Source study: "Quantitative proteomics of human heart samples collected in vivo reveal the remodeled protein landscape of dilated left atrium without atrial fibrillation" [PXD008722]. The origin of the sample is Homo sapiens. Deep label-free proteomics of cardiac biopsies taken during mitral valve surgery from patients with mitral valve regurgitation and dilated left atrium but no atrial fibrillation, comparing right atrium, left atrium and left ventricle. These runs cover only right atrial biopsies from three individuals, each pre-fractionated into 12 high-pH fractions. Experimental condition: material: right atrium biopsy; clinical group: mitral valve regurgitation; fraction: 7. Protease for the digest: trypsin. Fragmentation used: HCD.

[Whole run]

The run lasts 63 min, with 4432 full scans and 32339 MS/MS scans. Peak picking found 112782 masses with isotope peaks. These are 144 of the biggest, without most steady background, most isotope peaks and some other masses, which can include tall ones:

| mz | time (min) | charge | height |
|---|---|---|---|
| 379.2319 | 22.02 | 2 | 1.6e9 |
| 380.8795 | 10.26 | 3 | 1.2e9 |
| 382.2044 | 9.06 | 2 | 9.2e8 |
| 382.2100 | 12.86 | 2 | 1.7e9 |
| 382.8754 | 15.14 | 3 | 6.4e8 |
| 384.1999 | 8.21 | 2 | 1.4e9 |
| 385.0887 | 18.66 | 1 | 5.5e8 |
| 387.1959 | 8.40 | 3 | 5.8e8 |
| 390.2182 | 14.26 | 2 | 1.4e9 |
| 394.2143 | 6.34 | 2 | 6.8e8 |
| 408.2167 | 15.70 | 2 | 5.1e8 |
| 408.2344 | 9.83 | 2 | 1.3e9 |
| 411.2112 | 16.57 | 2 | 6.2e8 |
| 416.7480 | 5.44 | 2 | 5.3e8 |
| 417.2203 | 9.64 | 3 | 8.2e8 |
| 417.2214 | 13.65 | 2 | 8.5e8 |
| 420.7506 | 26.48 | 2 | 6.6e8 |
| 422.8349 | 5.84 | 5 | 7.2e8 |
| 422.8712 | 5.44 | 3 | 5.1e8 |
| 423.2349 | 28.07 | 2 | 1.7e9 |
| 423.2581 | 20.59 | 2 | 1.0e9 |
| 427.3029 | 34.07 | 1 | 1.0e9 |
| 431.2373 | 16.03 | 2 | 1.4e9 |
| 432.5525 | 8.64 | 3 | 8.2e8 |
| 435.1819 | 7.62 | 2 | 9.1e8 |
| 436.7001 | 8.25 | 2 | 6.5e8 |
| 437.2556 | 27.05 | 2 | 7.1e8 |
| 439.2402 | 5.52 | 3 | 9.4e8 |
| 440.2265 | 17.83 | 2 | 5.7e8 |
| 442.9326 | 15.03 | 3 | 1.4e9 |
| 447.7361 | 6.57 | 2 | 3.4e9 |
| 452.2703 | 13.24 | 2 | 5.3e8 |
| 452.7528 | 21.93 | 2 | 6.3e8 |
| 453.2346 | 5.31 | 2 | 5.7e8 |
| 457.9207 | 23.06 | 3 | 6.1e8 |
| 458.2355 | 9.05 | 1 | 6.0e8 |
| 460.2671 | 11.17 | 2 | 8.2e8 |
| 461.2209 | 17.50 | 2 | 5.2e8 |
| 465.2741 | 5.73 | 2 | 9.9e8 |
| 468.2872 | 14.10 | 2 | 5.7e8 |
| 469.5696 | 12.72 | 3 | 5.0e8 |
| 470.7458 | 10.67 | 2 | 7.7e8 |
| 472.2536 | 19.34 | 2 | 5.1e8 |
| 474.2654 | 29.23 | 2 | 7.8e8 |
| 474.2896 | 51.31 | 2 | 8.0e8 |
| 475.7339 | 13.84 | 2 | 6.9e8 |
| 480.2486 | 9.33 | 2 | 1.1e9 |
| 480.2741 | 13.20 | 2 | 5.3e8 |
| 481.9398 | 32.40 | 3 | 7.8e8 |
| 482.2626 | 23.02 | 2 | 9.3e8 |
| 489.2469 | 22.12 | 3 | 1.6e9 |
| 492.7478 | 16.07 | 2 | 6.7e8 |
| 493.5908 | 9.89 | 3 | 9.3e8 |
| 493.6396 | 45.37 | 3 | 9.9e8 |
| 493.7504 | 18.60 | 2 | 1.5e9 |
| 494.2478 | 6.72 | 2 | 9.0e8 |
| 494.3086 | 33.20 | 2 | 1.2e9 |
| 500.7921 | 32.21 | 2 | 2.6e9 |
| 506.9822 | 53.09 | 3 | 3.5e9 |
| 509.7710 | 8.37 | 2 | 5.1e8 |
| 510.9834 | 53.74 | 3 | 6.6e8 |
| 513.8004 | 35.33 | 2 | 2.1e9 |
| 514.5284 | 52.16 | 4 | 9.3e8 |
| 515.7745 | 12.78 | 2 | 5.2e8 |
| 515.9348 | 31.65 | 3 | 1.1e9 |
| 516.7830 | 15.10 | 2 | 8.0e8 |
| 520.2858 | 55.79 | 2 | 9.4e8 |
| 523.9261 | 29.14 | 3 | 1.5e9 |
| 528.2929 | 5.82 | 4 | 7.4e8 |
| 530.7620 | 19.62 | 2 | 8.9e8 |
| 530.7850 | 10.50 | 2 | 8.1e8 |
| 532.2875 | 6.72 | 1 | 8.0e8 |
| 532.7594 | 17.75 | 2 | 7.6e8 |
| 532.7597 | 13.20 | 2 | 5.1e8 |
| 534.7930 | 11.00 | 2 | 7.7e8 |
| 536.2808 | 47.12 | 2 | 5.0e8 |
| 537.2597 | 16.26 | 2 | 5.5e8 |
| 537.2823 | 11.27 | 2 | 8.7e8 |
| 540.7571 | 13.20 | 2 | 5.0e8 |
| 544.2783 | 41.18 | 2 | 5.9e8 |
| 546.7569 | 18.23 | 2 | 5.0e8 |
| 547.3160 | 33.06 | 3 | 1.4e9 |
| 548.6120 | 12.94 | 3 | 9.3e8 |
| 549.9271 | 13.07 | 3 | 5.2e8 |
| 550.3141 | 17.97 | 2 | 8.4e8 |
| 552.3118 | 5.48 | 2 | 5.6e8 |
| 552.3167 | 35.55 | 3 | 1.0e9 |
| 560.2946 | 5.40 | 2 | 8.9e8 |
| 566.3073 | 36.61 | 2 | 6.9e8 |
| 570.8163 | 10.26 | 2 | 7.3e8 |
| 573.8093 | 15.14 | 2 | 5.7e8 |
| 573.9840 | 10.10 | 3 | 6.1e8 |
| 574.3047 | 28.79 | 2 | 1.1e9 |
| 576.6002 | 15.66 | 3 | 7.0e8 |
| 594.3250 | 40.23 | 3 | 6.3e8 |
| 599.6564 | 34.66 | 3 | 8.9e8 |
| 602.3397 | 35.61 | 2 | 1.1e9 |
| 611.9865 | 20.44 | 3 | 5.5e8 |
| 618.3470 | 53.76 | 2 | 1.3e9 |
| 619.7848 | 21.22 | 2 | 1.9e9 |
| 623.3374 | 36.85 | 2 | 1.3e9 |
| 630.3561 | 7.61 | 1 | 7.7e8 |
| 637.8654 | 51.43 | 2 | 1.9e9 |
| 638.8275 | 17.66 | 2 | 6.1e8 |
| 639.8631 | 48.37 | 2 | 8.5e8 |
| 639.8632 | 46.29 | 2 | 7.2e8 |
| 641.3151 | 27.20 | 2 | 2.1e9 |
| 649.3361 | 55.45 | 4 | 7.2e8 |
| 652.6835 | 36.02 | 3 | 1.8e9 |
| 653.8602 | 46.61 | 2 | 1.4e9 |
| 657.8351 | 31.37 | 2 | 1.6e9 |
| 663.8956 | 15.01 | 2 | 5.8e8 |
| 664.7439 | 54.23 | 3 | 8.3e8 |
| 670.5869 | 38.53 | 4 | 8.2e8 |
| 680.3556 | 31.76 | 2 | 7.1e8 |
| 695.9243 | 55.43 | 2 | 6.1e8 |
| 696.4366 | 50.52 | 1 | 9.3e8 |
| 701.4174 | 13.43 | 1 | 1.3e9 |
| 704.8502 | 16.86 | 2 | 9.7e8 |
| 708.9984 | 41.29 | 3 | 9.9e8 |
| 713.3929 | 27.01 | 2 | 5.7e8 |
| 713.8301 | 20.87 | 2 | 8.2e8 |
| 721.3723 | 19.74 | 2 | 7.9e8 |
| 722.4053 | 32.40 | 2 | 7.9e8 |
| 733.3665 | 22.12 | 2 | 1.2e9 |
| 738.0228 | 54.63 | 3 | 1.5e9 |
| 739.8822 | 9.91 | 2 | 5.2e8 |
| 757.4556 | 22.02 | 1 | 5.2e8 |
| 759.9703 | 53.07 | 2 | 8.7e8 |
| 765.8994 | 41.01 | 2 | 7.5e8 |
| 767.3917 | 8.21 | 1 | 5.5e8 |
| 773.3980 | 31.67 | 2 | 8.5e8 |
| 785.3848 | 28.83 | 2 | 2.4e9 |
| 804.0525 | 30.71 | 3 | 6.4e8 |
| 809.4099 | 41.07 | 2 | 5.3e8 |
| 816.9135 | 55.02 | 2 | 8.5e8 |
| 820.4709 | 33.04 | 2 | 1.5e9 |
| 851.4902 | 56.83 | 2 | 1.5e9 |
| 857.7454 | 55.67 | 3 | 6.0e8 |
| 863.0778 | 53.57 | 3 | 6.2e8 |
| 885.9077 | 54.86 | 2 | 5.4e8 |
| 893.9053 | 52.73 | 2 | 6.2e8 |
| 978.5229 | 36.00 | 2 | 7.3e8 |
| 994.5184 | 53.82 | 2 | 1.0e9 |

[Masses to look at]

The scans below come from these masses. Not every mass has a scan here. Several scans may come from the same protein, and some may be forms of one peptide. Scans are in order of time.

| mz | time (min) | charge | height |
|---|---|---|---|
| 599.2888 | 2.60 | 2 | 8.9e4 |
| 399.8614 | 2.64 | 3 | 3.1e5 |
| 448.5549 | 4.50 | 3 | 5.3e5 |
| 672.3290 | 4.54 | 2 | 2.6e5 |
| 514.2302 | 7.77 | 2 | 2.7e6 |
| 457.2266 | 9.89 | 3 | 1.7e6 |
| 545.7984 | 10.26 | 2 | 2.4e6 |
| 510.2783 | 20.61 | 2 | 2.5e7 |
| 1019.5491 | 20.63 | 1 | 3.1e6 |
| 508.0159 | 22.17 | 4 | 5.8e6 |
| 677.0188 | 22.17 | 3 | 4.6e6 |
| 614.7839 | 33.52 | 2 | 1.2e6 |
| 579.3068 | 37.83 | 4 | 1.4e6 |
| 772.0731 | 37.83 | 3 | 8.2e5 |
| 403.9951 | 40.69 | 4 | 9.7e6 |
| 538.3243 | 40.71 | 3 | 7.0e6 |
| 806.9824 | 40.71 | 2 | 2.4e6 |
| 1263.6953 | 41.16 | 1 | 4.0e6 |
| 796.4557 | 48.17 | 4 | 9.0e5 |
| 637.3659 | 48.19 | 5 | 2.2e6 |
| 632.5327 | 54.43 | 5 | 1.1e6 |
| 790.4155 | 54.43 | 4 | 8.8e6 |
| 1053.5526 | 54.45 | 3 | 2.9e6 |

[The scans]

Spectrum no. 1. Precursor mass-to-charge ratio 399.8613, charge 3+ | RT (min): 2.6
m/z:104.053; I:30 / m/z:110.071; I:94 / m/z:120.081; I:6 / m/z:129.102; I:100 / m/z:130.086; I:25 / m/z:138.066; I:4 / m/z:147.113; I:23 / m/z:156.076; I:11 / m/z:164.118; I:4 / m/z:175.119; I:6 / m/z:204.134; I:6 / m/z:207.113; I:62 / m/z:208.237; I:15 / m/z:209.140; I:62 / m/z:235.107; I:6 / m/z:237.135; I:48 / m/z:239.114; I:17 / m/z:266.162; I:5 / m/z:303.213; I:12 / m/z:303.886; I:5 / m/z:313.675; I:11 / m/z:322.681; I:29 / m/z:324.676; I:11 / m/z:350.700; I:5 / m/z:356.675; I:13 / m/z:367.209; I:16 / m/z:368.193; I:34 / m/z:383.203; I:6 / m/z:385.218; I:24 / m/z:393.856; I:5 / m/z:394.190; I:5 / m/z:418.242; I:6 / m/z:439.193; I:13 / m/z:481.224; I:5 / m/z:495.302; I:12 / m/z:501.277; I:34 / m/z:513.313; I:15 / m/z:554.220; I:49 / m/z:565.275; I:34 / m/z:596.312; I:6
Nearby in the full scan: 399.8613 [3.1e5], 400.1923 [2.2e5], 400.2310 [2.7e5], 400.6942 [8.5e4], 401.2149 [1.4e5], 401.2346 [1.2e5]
What it could be:
  HVSDDMKTHK, probability 99%
From: Adenylyl cyclase-associated protein 1 (CAP1, Q01518)
Peaks accounted for:
104.053,immonium M
110.071,immonium H
129.102,y1-H2O
130.086,y1-NH3
147.113,y1
209.140,a2
237.135,b2
239.114,int. TH
266.162,y2-H2O
313.675,y5-H2O++
322.681,y5++
367.209,y3-H2O
368.193,y3-NH3
385.218,y3
393.856,precursor-H2O+++
394.190,precursor-H2O+++ isotope
439.193,b4
481.224,y8++
495.302,y4-H2O
513.313,y4
554.220,b5

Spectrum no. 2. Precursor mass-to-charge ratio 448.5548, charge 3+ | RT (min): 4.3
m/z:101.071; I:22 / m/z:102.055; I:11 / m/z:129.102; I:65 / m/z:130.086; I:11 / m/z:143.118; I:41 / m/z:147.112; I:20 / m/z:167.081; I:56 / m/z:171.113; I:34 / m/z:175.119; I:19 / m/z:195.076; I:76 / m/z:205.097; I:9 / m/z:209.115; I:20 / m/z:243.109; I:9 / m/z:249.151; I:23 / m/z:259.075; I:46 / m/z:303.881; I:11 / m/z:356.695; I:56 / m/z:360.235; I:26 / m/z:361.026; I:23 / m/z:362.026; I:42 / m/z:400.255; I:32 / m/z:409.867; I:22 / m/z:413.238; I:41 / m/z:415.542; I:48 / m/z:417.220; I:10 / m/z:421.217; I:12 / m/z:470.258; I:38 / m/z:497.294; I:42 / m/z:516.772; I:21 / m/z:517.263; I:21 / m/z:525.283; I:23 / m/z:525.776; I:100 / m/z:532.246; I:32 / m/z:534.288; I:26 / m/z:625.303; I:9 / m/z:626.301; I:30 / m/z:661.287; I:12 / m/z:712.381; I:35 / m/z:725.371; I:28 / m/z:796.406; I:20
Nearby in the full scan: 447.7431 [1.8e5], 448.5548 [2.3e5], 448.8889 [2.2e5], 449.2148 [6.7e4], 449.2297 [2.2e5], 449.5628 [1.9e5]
What it could be:
  EM(ox)QNLSQHGRK, probability 99%
From: Secretory carrier-associated membrane protein 1 (SCAMP1, O15126)
Peaks accounted for:
101.071,immonium Q
102.055,a1
129.102,y1-H2O
130.086,y1-NH3
147.112,y1
243.109,int. QN
249.151,y4++
259.075,b2-H2O
356.695,y6++
360.235,y3
413.238,y7++
470.258,y8++
497.294,y4
525.283,y9-H2O++
525.776,y9-NH3++
534.288,y9++
712.381,y6

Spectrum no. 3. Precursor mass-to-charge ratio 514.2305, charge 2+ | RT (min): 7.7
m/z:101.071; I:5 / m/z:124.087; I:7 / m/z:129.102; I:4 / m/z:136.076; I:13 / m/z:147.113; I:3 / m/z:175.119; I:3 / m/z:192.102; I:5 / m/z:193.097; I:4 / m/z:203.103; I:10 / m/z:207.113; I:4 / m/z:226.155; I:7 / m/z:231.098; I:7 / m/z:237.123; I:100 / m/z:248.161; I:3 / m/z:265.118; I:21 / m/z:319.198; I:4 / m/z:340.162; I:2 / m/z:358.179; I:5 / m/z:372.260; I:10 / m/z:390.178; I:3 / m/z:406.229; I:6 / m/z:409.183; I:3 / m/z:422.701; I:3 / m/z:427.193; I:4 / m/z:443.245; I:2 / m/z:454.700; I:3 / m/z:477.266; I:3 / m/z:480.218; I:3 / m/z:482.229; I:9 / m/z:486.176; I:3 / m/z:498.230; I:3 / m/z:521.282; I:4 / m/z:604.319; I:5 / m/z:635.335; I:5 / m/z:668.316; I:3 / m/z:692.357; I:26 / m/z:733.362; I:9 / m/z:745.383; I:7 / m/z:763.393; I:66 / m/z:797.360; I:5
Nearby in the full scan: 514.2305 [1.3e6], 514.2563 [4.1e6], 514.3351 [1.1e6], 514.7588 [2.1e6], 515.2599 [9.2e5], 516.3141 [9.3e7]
What it could be:
  TEEM(ox)KW(diox)R, probability 40%
From: Prostaglandin E synthase 2 (PTGES2, Q9H7Z7), if the peptide is right
Peaks accounted for:
175.119,y1
203.103,a2
231.098,b2
390.178,y5-H2O++
454.700,y6-H2O++
482.229,precursor-CH4SO++
521.282,y3
604.319,y4-CH4SO
668.316,y4
733.362,y5-CH4SO
797.360,y5

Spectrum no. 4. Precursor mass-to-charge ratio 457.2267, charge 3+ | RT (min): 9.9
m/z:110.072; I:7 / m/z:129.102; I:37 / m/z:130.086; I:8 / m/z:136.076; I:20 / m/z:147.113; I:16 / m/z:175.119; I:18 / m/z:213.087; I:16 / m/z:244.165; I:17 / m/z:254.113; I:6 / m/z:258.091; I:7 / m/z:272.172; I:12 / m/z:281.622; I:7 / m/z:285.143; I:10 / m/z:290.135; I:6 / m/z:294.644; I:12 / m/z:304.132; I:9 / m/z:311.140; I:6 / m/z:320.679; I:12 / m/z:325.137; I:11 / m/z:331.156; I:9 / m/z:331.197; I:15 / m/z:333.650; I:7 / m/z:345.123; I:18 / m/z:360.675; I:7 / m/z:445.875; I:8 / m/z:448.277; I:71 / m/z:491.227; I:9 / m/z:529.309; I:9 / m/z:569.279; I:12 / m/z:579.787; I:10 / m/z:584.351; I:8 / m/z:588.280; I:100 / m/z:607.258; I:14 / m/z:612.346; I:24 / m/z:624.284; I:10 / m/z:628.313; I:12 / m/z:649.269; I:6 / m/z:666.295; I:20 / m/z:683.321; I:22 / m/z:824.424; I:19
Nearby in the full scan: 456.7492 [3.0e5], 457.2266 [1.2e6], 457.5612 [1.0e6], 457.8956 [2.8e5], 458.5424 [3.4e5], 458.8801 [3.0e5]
What it could be:
  NPSRNNVPC(cam)SPK, probability 99%
From: Complement C4-A (C4A, P0C0L4) (or a close relative)
Peaks accounted for:
129.102,y1-H2O
130.086,y1-NH3
147.113,y1
244.165,y2
258.091,int. PC(cam)
285.143,b5++
294.644,y5++
331.197,y3
333.650,b6-NH3++
345.123,int. PC(cam)S
491.227,y4
569.279,b5
579.787,y10++
588.280,y5
628.313,y11++
666.295,b6-NH3
683.321,b6

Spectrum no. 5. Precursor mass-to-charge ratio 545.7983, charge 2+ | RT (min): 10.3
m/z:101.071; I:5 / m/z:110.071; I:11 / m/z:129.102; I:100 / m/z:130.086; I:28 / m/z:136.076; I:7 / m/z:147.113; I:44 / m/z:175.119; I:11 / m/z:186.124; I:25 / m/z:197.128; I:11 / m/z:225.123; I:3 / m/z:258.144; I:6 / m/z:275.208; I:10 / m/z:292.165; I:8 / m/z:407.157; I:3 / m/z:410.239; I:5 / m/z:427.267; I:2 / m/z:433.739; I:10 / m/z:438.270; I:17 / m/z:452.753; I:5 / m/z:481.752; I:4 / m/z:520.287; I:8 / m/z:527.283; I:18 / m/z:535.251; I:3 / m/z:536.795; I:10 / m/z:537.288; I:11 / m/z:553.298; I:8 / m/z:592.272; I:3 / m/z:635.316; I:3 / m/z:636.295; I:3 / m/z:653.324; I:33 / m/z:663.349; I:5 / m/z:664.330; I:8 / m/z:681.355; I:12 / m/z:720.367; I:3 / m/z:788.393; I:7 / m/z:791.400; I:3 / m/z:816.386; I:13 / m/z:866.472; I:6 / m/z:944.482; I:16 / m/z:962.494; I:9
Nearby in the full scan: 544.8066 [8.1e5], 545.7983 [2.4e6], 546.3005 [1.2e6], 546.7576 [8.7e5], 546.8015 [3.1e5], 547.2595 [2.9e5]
What it could be:
  (pyro)-QIGKQDYKK, probability 99%
From: Triple QxxK/R motif-containing protein (TRIQK, Q629K1)
Peaks accounted for:
101.071,immonium Q
129.102,y1-H2O
130.086,y1-NH3
136.076,immonium Y
147.113,y1
186.124,int. GK
197.128,a2
225.123,b2
275.208,y2
292.165,int. YK
407.157,int. QDY
410.239,b4
427.267,int. IGKQ
433.739,y7++
438.270,y3
520.287,b5-H2O
535.251,int. KQDY
536.795,precursor-H2O++
537.288,precursor-NH3++
553.298,y4
635.316,b6-H2O
636.295,b6-NH3
653.324,b6
663.349,y5-H2O
664.330,y5-NH3
681.355,y5
788.393,a7
816.386,b7
866.472,y7
944.482,b8

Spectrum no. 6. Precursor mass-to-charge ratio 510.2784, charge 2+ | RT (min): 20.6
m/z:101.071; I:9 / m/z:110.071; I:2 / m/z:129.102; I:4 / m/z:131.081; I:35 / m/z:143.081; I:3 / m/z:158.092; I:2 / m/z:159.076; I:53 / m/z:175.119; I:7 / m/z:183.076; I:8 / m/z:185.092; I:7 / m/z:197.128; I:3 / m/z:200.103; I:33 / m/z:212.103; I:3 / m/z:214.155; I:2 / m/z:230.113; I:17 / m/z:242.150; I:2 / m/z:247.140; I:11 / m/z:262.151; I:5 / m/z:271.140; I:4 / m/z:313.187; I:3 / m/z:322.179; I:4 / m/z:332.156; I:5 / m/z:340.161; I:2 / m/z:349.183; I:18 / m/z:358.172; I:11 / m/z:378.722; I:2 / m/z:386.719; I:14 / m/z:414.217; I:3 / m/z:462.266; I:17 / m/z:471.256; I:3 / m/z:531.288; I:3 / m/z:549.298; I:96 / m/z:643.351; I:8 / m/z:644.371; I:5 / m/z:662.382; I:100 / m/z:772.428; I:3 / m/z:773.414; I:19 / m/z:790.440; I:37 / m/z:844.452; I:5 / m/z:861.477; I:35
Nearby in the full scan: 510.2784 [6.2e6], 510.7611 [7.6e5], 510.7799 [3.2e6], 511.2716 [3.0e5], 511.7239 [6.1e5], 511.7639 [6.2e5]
What it could be:
  SAAQLSLSSR, probability 99%
From: Prostaglandin E synthase 2 (PTGES2, Q9H7Z7)
Peaks accounted for:
101.071,immonium Q
131.081,a2
143.081,int. AA
158.092,y1-NH3
159.076,b2
175.119,y1
200.103,int. AQ
212.103,b3-H2O
214.155,int. QL-CO
230.113,b3
242.150,int. QL
262.151,y2
271.140,int. AAQ
313.187,int. AQL
332.156,y3-NH3
340.161,b4-H2O
349.183,y3
358.172,b4
386.719,y7-H2O++
462.266,y4
471.256,b5
531.288,y5-H2O
549.298,y5
644.371,y6-H2O
662.382,y6
772.428,y7-H2O
773.414,y7-NH3
790.440,y7
844.452,y8-NH3
861.477,y8

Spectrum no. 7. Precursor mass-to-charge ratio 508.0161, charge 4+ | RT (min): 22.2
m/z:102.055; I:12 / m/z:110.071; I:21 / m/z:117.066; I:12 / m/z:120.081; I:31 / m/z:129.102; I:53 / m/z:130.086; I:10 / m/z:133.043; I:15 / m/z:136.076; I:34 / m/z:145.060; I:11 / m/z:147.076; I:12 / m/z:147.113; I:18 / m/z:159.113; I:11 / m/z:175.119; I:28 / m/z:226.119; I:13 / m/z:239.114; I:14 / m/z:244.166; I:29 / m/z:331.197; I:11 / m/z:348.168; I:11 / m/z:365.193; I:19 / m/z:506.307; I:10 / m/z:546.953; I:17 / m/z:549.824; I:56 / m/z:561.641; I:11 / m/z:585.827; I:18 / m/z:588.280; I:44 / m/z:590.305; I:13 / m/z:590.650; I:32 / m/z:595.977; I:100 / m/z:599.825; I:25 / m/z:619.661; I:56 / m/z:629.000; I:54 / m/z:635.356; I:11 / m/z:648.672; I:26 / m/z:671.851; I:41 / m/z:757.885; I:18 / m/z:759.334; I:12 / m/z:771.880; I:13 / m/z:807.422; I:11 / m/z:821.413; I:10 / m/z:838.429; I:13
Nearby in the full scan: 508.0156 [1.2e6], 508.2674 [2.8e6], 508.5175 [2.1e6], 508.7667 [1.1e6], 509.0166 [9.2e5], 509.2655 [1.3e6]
Against scan 4, this peptide measures about 659.38 Da heavier. Recurring here: that scan's y1, y2, y3 and y5.
What it could be:
  GSVFLRNPSRNNVPC(cam)SPK, probability 90%
From: Complement C4-A (C4A, P0C0L4) (or a close relative)
Peaks accounted for:
117.066,a2
120.081,immonium F
129.102,y1-H2O
130.086,y1-NH3
133.043,immonium C(cam)
145.060,b2
147.113,y1
226.119,b3-H2O
244.166,y2
331.197,y3
546.953,y14+++
588.280,y5
629.000,y16+++
671.851,b12++

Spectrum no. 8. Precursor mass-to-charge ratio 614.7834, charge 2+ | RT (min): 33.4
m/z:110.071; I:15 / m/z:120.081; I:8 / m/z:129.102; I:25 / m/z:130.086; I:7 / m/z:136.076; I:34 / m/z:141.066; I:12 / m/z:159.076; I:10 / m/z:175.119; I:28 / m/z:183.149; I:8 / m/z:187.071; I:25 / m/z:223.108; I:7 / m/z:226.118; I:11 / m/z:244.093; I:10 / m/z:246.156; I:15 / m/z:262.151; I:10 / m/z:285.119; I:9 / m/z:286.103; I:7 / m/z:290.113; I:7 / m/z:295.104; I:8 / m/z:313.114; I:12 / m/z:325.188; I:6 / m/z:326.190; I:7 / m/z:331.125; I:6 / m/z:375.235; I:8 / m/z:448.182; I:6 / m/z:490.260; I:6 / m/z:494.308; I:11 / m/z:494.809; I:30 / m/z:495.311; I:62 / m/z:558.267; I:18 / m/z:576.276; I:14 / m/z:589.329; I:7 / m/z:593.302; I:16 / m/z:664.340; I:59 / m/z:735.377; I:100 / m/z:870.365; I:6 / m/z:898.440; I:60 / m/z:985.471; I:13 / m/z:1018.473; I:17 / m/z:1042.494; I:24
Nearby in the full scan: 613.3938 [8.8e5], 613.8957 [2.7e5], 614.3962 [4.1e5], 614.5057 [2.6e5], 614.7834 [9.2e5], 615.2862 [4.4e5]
What it could be:
  ADGSYAAW(diox)LSR, probability 90%
From: Complement C4-A (C4A, P0C0L4) (or a close relative)
Peaks accounted for:
136.076,immonium Y
159.076,a2
175.119,y1
187.071,b2
244.093,b3
262.151,y2
290.113,int. AW(diox)
313.114,b4-H2O
331.125,b4
375.235,y3
576.276,y4-NH3
593.302,y4
664.340,y5
735.377,y6
898.440,y7
985.471,y8
1042.494,y9

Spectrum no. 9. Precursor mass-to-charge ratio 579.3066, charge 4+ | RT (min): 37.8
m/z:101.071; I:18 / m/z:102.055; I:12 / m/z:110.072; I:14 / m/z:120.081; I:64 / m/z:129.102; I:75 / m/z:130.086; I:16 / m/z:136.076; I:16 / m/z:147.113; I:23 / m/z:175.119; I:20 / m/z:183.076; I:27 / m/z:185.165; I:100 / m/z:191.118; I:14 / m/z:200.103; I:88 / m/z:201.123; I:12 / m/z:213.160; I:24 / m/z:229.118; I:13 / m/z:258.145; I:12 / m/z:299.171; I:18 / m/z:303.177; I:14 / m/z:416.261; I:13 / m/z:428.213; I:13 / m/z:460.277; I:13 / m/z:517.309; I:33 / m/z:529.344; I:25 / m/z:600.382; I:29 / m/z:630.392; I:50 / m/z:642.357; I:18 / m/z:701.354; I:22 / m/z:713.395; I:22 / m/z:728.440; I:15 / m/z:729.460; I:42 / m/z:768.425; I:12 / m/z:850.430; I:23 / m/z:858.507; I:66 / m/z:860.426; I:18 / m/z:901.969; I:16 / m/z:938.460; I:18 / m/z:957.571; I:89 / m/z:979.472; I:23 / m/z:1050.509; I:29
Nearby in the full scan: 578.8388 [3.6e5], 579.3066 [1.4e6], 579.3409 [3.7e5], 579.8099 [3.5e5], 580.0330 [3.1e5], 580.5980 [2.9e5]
What it could be:
  LVNGQSHISLSKAEFQDALEK, probability 90%
From: Complement C4-A (C4A, P0C0L4) (or a close relative)
Peaks accounted for:
101.071,immonium Q
102.055,immonium E
110.072,immonium H
120.081,immonium F
129.102,y1-H2O
130.086,y1-NH3
147.113,y1
185.165,a2
213.160,b2
258.145,y2-H2O
428.213,int. QDAL
460.277,y4
701.354,y19+++
850.430,y7
901.969,y16++
979.472,y8
1050.509,y9

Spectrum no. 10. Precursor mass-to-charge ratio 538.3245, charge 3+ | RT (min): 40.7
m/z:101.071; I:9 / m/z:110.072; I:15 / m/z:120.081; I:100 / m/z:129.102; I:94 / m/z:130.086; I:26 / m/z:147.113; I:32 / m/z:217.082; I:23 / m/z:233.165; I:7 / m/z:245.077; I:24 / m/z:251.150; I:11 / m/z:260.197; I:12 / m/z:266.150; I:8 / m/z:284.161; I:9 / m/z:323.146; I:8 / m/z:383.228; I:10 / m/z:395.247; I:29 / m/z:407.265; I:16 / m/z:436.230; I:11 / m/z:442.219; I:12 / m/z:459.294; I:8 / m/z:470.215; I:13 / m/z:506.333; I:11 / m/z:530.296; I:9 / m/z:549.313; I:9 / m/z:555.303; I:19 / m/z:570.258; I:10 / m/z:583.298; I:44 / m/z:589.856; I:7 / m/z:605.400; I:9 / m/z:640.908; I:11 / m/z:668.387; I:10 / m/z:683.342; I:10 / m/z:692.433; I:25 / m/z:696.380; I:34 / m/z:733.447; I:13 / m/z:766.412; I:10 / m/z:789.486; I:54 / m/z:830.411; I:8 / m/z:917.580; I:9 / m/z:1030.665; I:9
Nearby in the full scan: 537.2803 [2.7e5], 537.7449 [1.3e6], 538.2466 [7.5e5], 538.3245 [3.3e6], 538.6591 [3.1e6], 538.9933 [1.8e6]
What it could be:
  FGQHLIKPSVVFLK, probability 99%
From: Bis(5'-adenosyl)-triphosphatase (FHIT, P49789)
Peaks accounted for:
101.071,immonium Q
110.072,immonium H
120.081,immonium F
129.102,y1-H2O
130.086,y1-NH3
147.113,y1
251.150,int. HL
260.197,y2
266.150,int. PSV-H2O
284.161,int. PSV
323.146,int. GQH
383.228,int. PSVV
395.247,y7++
407.265,y3
436.230,int. GQHL
442.219,a4
459.294,y8++
470.215,b4
506.333,y4
530.296,int. PSVVF
555.303,a5
583.298,b5
605.400,y5
640.908,y11++
668.387,b12-H2O++
692.433,y6
696.380,b6
733.447,y13++
789.486,y7
917.580,y8
1030.665,y9

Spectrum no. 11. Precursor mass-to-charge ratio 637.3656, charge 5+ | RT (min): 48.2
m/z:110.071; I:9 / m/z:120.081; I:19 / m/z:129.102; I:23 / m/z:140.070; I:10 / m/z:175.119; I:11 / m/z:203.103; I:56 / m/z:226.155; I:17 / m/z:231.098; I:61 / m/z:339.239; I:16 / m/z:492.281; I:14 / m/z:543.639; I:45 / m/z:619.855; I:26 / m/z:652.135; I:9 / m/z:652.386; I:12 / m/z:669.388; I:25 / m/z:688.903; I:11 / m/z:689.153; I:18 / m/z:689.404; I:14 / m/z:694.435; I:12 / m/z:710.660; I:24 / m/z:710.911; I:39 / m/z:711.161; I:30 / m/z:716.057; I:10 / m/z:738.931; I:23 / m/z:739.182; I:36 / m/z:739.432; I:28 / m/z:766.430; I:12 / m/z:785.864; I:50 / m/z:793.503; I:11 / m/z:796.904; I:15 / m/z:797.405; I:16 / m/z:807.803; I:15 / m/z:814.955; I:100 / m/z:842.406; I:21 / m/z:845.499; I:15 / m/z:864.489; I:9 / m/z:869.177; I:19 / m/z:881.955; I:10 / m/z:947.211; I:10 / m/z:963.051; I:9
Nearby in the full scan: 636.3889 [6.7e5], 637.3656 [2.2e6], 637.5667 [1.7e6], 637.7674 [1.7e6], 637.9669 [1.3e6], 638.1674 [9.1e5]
What it could be:
  TELSFALVNRKPVVPGHVLVC(cam)PLRPVER, probability 90%
From: Bis(5'-adenosyl)-triphosphatase (FHIT, P49789)
Peaks accounted for:
110.071,immonium H
120.081,immonium F
175.119,y1
203.103,a2
226.155,int. KP
231.098,b2
492.281,y12+++
543.639,y14+++
619.855,y10++
669.388,y11++
766.430,y13++
807.803,y21+++
814.955,y14++
845.499,y22+++
864.489,y15++
869.177,y23+++
947.211,y25+++

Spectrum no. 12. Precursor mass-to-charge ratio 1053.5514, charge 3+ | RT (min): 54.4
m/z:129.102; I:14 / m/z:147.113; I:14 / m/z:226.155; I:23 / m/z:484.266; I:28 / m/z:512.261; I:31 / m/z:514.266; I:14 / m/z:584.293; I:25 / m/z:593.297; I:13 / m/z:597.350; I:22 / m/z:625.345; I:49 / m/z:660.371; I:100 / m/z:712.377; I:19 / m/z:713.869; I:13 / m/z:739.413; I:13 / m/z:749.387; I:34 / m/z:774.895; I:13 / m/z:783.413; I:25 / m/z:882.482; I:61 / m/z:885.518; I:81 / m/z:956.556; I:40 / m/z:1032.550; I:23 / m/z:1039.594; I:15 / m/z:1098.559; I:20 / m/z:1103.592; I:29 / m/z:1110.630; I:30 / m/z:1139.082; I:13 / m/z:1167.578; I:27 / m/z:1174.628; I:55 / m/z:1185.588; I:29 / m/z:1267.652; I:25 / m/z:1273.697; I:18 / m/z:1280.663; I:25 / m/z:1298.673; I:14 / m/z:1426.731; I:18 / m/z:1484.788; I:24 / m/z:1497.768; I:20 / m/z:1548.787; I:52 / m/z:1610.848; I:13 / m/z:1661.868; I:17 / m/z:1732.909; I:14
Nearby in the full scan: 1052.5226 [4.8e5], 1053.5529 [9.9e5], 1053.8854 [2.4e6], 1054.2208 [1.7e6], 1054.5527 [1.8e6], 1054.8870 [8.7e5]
What it could be:
  LFNHLSAVSESIQALGW(diox)VAM(ox)APKPGPYVK, probability 90%
From: Adenylyl cyclase-associated protein 1 (CAP1, Q01518)
Peaks accounted for:
129.102,y1-H2O
147.113,y1
226.155,int. PK
484.266,a4
512.261,b4
514.266,int. PGPYV
584.293,b11-H2O++
593.297,b11++
597.350,a5
625.345,b5
660.371,y6
712.377,b6
713.869,b13++
749.387,b14++
774.895,y14++
783.413,b7
882.482,b8
885.518,y8
956.556,y9
1039.594,y10-CH4SO
1098.559,b10
1103.592,y10
1110.630,y11-CH4SO
1139.082,y21++
1167.578,b11-H2O
1174.628,y11
1185.588,b11
1267.652,y24++
1273.697,y12
1280.663,b12-H2O
1298.673,b12
1426.731,b13
1484.788,y14-CH4SO
1497.768,b14
1548.787,y14
1610.848,b15
1661.868,y15
1732.909,y16

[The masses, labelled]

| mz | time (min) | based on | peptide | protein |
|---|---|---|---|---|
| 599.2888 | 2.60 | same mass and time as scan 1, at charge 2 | HVSDDMKTHK | CAP1 |
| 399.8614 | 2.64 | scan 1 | HVSDDMKTHK | CAP1 |
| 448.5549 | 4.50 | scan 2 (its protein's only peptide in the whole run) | EM(ox)QNLSQHGRK | SCAMP1 (rests on one peptide) |
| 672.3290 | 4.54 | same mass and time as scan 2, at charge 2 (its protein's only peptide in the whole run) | EM(ox)QNLSQHGRK | SCAMP1 (rests on one peptide) |
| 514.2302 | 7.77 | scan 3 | TEEM(ox)KW(diox)R (only a guess) | PTGES2, if the peptide is right |
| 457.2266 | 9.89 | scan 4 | NPSRNNVPC(cam)SPK | C4A (or a close relative) |
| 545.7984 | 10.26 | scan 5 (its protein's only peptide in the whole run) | (pyro)-QIGKQDYKK | TRIQK (rests on one peptide) |
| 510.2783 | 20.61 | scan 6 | SAAQLSLSSR | PTGES2 |
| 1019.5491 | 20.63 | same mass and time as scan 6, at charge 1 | SAAQLSLSSR | PTGES2 |
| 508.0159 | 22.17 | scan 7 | GSVFLRNPSRNNVPC(cam)SPK | C4A (or a close relative) |
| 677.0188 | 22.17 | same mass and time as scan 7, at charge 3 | GSVFLRNPSRNNVPC(cam)SPK | C4A (or a close relative) |
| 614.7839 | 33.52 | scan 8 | ADGSYAAW(diox)LSR | C4A (or a close relative) |
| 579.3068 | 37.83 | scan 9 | LVNGQSHISLSKAEFQDALEK | C4A (or a close relative) |
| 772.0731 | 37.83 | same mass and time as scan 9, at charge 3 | LVNGQSHISLSKAEFQDALEK | C4A (or a close relative) |
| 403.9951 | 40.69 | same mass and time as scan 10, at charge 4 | FGQHLIKPSVVFLK | FHIT |
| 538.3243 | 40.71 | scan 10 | FGQHLIKPSVVFLK | FHIT |
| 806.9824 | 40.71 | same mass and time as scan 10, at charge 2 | FGQHLIKPSVVFLK | FHIT |
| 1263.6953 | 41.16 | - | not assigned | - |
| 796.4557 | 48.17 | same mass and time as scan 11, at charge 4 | TELSFALVNRKPVVPGHVLVC(cam)PLRPVER | FHIT |
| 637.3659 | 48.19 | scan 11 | TELSFALVNRKPVVPGHVLVC(cam)PLRPVER | FHIT |
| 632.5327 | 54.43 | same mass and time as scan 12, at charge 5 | LFNHLSAVSESIQALGW(diox)VAM(ox)APKPGPYVK | CAP1 |
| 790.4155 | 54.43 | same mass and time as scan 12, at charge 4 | LFNHLSAVSESIQALGW(diox)VAM(ox)APKPGPYVK | CAP1 |
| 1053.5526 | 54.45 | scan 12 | LFNHLSAVSESIQALGW(diox)VAM(ox)APKPGPYVK | CAP1 |

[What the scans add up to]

- Scans 1 and 12: 2 peptides of Adenylyl cyclase-associated protein 1 (CAP1, Q01518). These scans cover residues 127-155 and 273-282 of its 475 residues.
- Scans 4, 7, 8 and 9: 4 peptides of Complement C4-A (C4A, P0C0L4). These scans cover residues 54-71, 305-325 and 1062-1072 of its 1744 residues. Each could also come from a close relative.
- Scans 10 and 11: 2 peptides of Bis(5'-adenosyl)-triphosphatase (FHIT, P49789). These scans cover residues 5-46 of its 147 residues.